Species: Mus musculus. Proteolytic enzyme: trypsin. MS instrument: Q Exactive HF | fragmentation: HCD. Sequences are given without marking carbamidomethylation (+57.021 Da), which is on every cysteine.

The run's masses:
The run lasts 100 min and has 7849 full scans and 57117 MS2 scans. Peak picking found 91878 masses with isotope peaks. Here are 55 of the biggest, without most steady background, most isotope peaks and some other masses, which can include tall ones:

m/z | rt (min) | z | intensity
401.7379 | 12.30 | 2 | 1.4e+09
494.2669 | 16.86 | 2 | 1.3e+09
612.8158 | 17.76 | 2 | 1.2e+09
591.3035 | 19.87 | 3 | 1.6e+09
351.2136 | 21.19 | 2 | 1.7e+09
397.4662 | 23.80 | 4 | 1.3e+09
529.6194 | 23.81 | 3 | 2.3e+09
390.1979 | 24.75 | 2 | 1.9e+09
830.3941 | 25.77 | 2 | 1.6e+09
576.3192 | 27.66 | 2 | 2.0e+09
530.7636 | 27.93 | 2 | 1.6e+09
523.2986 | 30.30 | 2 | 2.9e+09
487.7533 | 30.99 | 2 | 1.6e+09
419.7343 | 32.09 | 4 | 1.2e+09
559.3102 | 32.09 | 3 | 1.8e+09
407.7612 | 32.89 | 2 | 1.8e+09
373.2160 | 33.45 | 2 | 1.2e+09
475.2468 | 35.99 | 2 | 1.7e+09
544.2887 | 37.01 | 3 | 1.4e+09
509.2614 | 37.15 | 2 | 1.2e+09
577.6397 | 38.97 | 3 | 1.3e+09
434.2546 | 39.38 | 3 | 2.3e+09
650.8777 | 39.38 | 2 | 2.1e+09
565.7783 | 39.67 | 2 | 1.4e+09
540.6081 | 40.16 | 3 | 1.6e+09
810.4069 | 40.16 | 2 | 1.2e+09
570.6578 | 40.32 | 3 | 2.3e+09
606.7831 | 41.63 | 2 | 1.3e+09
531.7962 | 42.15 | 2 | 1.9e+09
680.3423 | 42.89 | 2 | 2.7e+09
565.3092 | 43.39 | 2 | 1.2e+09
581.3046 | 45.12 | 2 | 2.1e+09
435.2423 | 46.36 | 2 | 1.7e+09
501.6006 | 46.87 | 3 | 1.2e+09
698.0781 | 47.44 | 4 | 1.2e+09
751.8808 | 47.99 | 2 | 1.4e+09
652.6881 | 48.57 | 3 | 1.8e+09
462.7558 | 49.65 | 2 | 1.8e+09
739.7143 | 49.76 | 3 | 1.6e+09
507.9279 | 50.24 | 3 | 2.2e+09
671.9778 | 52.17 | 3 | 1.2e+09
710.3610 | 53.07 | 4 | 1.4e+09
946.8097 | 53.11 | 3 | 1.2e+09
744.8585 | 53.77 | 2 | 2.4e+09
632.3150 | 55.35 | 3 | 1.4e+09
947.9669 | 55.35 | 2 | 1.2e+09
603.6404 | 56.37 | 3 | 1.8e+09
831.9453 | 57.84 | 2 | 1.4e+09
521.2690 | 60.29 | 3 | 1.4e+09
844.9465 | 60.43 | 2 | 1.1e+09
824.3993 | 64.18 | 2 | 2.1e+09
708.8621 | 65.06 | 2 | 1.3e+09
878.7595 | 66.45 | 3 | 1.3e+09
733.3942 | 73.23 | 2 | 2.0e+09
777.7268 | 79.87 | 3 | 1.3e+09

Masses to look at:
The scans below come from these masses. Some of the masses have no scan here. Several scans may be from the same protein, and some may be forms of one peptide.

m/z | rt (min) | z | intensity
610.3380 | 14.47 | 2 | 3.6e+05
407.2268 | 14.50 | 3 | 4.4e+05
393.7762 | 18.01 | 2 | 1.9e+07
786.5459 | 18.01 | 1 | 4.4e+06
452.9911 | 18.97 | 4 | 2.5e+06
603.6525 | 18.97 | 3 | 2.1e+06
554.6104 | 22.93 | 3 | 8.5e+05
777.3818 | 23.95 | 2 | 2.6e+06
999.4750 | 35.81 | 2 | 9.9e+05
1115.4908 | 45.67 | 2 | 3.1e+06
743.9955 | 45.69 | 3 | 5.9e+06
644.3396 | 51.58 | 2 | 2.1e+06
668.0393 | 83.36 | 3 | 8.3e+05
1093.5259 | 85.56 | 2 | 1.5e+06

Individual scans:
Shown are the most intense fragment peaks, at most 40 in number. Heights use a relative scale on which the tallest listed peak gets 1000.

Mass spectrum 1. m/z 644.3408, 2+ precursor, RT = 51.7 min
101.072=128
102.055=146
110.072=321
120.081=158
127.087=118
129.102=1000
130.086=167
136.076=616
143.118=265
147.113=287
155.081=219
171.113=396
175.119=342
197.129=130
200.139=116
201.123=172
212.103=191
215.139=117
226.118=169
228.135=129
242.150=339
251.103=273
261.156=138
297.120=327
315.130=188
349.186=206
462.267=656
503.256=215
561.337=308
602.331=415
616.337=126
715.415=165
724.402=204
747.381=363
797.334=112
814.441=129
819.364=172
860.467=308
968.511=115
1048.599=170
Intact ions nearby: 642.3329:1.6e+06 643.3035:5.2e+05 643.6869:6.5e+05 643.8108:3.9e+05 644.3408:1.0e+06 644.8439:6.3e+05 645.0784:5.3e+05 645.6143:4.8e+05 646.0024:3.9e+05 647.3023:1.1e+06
Peaks accounted for:
- 147.113: y1
- 261.156: y2
- 616.337: y5
- 747.381: y6
- 860.467: y7
- 315.130: b3
- 129.102: y1-H2O
- 130.086: y1-NH3
- 297.120: b3-H2O
- 102.055: a1
- 101.072: Imm-Q
Assignment: EANLLMQNLNK (99%)
From: Beta-taxilin (Txlnb, Q8VBT1)
Likely also present: VAAVGPAGAGEPVHLPQMVK [z=3] - b2 171.113, b3 242.150, y5 602.331, y6 715.415, y9 1048.599

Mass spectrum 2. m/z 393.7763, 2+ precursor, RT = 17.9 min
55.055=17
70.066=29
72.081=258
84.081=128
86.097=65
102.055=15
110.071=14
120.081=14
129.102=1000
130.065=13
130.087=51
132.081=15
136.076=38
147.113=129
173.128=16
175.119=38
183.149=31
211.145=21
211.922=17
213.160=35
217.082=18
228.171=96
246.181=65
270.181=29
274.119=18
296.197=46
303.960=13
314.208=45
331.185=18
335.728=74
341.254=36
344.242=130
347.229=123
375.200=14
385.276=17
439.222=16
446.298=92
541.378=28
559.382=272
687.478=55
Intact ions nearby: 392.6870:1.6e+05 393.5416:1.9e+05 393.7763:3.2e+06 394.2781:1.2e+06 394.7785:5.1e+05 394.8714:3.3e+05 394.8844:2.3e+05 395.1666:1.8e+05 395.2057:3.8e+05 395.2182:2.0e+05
Peaks accounted for:
- 147.113: y1
- 246.181: y2
- 347.229: y3
- 446.298: y4
- 559.382: y5
- 687.478: y6
- 344.242: y6(2+)
- 228.171: b2
- 341.254: b3
- 129.102: y1-H2O
- 130.087: y1-NH3
- 335.728: y6-NH3(2+)
- 211.145: b2-NH3
- 213.160: internal-IV
- 296.197: internal-IVT-H2O
- 314.208: internal-IVT
- 72.081: Imm-V
- 84.081: Imm-K-NH3
- 86.097: Imm-L/I
Assignment: VKIVTVK (99%)
From: Phosphoglucomutase-1 (Pgm1, Q9D0F9)

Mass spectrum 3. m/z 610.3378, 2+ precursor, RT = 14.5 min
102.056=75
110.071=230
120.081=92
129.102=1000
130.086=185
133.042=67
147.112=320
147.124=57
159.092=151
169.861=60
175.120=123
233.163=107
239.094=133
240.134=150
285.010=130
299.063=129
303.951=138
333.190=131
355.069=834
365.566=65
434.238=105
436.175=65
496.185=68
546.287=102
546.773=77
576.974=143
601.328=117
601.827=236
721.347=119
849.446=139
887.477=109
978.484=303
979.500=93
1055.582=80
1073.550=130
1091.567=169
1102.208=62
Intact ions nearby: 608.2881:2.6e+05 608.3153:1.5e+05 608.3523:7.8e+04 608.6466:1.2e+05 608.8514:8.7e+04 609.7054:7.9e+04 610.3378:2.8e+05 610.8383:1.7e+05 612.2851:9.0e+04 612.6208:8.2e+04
Peaks accounted for:
- 147.112: y1
- 333.190: y2
- 434.238: y3
- 721.347: y6
- 849.446: y7
- 978.484: y8
- 1091.567: y9
- 546.287: y9(2+)
- 887.477: b8
- 1073.550: b9
- 129.102: y1-H2O
- 130.086: y1-NH3
- 601.328: precursor-H2O(2+)
- 601.827: precursor-NH3(2+)
- 102.056: Imm-E
- 159.092: Imm-W
Assignment: KLEKDTATWK (99%)
From: Beta-taxilin (Txlnb, Q8VBT1)

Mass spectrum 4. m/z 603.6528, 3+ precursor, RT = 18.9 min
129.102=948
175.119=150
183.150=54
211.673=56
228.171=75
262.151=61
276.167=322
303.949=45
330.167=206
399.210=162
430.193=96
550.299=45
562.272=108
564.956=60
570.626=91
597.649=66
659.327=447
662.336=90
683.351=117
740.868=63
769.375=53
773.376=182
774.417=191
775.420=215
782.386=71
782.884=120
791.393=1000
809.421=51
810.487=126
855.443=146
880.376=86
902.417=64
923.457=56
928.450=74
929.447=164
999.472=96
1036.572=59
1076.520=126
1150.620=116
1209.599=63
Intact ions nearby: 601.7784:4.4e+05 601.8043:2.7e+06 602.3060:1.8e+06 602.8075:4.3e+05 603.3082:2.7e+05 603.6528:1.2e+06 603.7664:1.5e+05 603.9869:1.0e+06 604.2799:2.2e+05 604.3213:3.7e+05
Peaks accounted for:
- 175.119: y1
- 262.151: y2
- 399.210: y3
- 562.272: y4
- 659.327: y5
- 330.167: y5(2+)
- 773.376: y6
- 902.417: y7
- 999.472: y8
- 1209.599: y10
- 683.351: y11(2+)
- 740.868: y12(2+)
- 791.393: y13(2+)
- 855.443: y14(2+)
- 570.626: y14(3+)
- 228.171: b2
- 810.487: b7
- 1036.572: b9
- 1150.620: b10
- 782.386: y13-H2O(2+)
- 782.884: y13-NH3(2+)
- 597.649: precursor-H2O(3+)
Assignment: VKTDRPLPENPYHSR (99%)
From: NADH dehydrogenase [ubiquinone] 1 alpha subcomplex subunit 8 (Ndufa8, Q9DCJ5)

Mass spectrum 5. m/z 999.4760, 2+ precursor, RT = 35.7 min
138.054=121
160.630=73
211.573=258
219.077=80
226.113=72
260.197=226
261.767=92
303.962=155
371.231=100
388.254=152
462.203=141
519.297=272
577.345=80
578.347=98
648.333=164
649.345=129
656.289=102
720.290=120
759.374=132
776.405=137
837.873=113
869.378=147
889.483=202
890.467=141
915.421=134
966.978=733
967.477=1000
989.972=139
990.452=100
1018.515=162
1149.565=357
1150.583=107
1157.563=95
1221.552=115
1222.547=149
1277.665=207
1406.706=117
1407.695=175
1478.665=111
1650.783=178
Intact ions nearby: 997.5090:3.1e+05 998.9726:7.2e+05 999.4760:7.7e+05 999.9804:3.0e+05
Peaks accounted for:
- 260.197: y2
- 388.254: y3
- 519.297: y4
- 648.333: y5
- 776.405: y6
- 889.483: y7
- 1018.515: y8
- 1149.565: y9
- 1277.665: y10
- 1406.706: y11
- 1650.783: y13
- 219.077: b2
- 462.203: b4
- 720.290: b6
- 1221.552: b10
- 1478.665: b12
- 869.378: b14(2+)
- 371.231: y3-NH3
- 759.374: y6-NH3
- 656.289: b6-CH4SO
- 915.421: b8-CH4SO
- 966.978: precursor-CH4SO(2+)
- 989.972: precursor-H2O(2+)
- 990.452: precursor-NH3(2+)
- 967.477: precursor-CH4SO(2+) isotope
- 1222.547: b10 isotope
Assignment: AM[Oxidation]KDEEKMELQEMQLK isolated at M+1 (90%)
From: Tropomyosin beta chain (Tpm2, P58774)

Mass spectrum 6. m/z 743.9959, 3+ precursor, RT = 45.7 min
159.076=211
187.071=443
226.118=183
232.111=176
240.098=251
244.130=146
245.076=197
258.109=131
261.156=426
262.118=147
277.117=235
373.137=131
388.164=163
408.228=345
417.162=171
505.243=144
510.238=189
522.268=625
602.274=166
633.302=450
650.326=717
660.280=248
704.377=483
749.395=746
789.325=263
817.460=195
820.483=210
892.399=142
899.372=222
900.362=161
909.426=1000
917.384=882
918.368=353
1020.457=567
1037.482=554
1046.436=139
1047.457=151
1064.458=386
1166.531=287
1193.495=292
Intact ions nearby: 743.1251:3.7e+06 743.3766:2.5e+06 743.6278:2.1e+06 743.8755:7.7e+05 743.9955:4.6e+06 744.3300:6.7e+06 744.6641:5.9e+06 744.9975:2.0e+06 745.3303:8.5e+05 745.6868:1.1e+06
Peaks accounted for:
- 261.156: y2
- 408.228: y3
- 522.268: y4
- 650.326: y5
- 749.395: y6
- 909.426: y7
- 1037.482: y8
- 1166.531: y9
- 187.071: b2
- 417.162: b4
- 660.280: b6
- 789.325: b7
- 917.384: b8
- 1064.458: b9
- 1193.495: b10
- 244.130: y2-NH3
- 505.243: y4-NH3
- 633.302: y5-NH3
- 892.399: y7-NH3
- 1020.457: y8-NH3
- 899.372: b8-H2O
- 900.362: b8-NH3
- 1046.436: b9-H2O
- 159.076: a2
- 240.098: internal-EQ-H2O
- 245.076: internal-DE
- 258.109: internal-EQ
- 262.118: internal-NF
- 277.117: internal-FE
- 373.137: internal-DEQ
- 388.164: internal-QCV
Assignment: ADETKDEQFEQCVQNFNK (99%)
From: Myc box-dependent-interacting protein 1 (Bin1, O08539)

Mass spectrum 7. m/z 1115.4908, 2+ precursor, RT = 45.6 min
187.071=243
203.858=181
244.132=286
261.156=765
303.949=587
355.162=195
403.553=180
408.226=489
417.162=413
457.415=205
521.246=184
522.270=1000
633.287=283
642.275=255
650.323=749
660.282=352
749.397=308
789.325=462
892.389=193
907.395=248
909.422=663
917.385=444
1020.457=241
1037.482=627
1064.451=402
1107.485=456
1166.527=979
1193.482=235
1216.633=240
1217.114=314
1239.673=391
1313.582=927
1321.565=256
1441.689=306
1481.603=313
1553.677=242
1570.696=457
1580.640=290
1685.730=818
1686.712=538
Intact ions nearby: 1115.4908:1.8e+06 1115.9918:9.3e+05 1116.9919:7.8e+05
The same neutral mass as scan 6, at another charge and at about the same time. Recurring here: scan 6's y2, y3, y4, y5, y6, y7, y8 and y9.
Peaks accounted for:
- 261.156: y2
- 408.226: y3
- 522.270: y4
- 650.323: y5
- 749.397: y6
- 909.422: y7
- 1037.482: y8
- 1166.527: y9
- 1313.582: y10
- 1570.696: y12
- 1685.730: y13
- 187.071: b2
- 417.162: b4
- 660.282: b6
- 789.325: b7
- 917.385: b8
- 1064.451: b9
- 1193.482: b10
- 1321.565: b11
- 1481.603: b12
- 1580.640: b13
- 244.132: y2-NH3
- 892.389: y7-NH3
- 1020.457: y8-NH3
- 1553.677: y12-NH3
- 642.275: b6-H2O
Assignment: ADETKDEQFEQCVQNFNK (99%)
From: Myc box-dependent-interacting protein 1 (Bin1, O08539)

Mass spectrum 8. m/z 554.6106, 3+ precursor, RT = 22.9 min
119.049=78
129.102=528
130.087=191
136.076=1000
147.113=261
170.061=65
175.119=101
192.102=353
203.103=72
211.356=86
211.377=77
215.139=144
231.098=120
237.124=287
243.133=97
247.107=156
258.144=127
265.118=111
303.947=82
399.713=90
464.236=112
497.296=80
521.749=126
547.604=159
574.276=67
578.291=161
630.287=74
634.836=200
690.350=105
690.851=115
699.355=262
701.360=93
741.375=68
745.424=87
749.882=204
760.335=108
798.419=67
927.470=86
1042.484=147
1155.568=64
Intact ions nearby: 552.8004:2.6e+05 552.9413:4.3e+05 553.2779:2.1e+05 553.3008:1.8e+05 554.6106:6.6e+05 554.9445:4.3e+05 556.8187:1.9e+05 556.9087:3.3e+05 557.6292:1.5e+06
Peaks accounted for:
- 147.113: y1
- 798.419: y6
- 399.713: y6(2+)
- 927.470: y7
- 464.236: y7(2+)
- 1042.484: y8
- 521.749: y8(2+)
- 1155.568: y9
- 578.291: y9(2+)
- 634.836: y10(2+)
- 699.355: y11(2+)
- 749.882: y12(2+)
- 265.118: b2
- 129.102: y1-H2O
- 130.087: y1-NH3
- 258.144: y2-NH3
- 690.350: y11-H2O(2+)
- 247.107: b2-H2O
- 237.124: a2
- 203.103: internal-TE-CO
- 215.139: internal-EL-CO
- 231.098: internal-TE
- 243.133: internal-EL
- 136.076: Imm-Y
- 690.851: y11-H2O(2+) isotope
Assignment: YTELLDEHRTEQK (99%)
From: Beta-taxilin (Txlnb, Q8VBT1)

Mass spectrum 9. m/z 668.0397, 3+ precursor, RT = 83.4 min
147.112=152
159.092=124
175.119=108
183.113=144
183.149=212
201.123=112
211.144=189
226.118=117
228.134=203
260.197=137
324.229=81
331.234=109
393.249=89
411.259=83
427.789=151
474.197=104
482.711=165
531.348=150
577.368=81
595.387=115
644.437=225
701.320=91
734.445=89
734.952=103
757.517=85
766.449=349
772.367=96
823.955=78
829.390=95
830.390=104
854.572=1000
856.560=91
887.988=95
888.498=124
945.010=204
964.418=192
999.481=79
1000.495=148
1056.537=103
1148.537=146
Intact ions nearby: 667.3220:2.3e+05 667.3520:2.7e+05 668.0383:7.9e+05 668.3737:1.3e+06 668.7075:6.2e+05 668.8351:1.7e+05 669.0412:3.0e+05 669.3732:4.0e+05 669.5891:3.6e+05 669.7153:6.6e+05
Peaks accounted for:
- 147.112: y1
- 260.197: y2
- 331.234: y3
- 531.348: y5
- 644.437: y6
- 757.517: y7
- 854.572: y8
- 427.789: y8(2+)
- 823.955: y15(2+)
- 887.988: y16(2+)
- 945.010: y17(2+)
- 228.134: b2
- 964.418: b8
- 1148.537: b10
- 183.113: internal-IS-H2O
- 183.149: internal-PL-CO
- 201.123: internal-IS
- 211.144: internal-PL
- 226.118: internal-PQ
- 324.229: internal-PLI
- 411.259: internal-PLIS
Assignment: INQDPQVM[Oxidation]LAPLISIALK, carrying a sodium ion in place of a proton (+21.982 Da) at an undetermined site (85%)
From: Phosphoglucomutase-1 (Pgm1, Q9D0F9)

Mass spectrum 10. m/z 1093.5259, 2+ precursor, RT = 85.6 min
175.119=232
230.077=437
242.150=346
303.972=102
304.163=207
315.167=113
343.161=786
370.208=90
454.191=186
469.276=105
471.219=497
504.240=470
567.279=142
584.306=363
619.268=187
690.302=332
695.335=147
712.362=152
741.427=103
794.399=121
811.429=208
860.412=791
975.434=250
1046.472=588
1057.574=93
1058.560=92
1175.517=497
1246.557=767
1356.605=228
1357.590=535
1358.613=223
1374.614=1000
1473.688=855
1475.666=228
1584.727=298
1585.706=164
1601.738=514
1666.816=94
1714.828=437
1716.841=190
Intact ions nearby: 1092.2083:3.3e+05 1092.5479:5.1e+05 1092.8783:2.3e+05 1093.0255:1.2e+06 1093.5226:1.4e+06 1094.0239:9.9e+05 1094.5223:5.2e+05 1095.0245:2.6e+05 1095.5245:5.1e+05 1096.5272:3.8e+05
Peaks accounted for: no ion series assigned
Assignment: not identified
Some peaks fit a peptide that may have been co-isolated: NDLQLQVQAEADGLADAEER [z=2] - y1 175.119, b2 230.077, y2 304.163, b3 343.161, b4 471.219, y4 504.240, b5 584.306, y5 619.268, y6 690.302, b6 712.362, b7 811.429, y8 860.412, y9 975.434, y10 1046.472, y11 1175.517, y12 1246.557, y13 1374.614, y14 1473.688, y15 1601.738, y16 1714.828

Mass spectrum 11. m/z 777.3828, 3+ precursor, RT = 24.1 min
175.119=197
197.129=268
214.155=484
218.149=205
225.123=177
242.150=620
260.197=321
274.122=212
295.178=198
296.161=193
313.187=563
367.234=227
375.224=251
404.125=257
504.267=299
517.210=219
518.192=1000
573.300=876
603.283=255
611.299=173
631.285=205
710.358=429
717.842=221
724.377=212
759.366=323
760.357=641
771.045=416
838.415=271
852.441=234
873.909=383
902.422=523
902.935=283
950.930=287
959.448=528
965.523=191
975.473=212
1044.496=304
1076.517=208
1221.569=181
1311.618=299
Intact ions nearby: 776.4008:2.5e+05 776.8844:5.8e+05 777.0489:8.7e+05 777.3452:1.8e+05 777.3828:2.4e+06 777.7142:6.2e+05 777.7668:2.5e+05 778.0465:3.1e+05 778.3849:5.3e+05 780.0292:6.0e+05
Peaks accounted for:
- 175.119: y1
- 573.300: y5
- 710.358: y6
- 838.415: y7
- 975.473: y8
- 1076.517: y9
- 717.842: y13(2+)
- 873.909: y16(2+)
- 902.422: y17(2+)
- 959.448: y18(2+)
- 1044.496: y20(2+)
- 242.150: b2
- 313.187: b3
- 950.930: y18-NH3(2+)
- 225.123: b2-NH3
- 295.178: b3-H2O
- 296.161: b3-NH3
- 214.155: a2
- 771.045: precursor-H2O(3+)
Assignment: QLAVNGPQSGSDVTHQHPETAR isolated at M+1 (99%)
From: Beta-taxilin (Txlnb, Q8VBT1)

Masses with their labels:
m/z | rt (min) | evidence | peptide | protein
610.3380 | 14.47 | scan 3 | KLEKDTATWK | Txlnb
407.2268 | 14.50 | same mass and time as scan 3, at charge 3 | KLEKDTATWK | Txlnb
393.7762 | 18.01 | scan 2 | VKIVTVK | Pgm1
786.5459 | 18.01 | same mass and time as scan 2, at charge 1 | VKIVTVK | Pgm1
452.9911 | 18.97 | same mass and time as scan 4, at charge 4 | VKTDRPLPENPYHSR | Ndufa8
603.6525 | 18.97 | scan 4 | VKTDRPLPENPYHSR | Ndufa8
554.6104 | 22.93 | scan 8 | YTELLDEHRTEQK | Txlnb
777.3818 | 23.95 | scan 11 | QLAVNGPQSGSDVTHQHPETAR isolated at M+1 | Txlnb
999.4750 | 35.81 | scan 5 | AM[Oxidation]KDEEKMELQEMQLK isolated at M+1 | Tpm2
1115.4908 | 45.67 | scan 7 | ADETKDEQFEQCVQNFNK | Bin1
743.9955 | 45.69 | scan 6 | ADETKDEQFEQCVQNFNK | Bin1
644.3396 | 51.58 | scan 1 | EANLLMQNLNK | Txlnb
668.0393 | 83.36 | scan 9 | INQDPQVM[Oxidation]LAPLISIALK, carrying a sodium ion in place of a proton (+21.982 Da) at an undetermined site | Pgm1
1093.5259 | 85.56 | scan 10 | no label | -

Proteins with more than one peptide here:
- Scans 1, 3, 8 and 11: 4 peptides of Beta-taxilin (Txlnb, Q8VBT1). These scans cover residues 147-157, 172-184, 400-409 and 527-548 of its 685 residues.
- Scans 2 and 9: 2 peptides of Phosphoglucomutase-1 (Pgm1, Q9D0F9). These scans cover residues 2-8 and 528-545 of its 562 residues.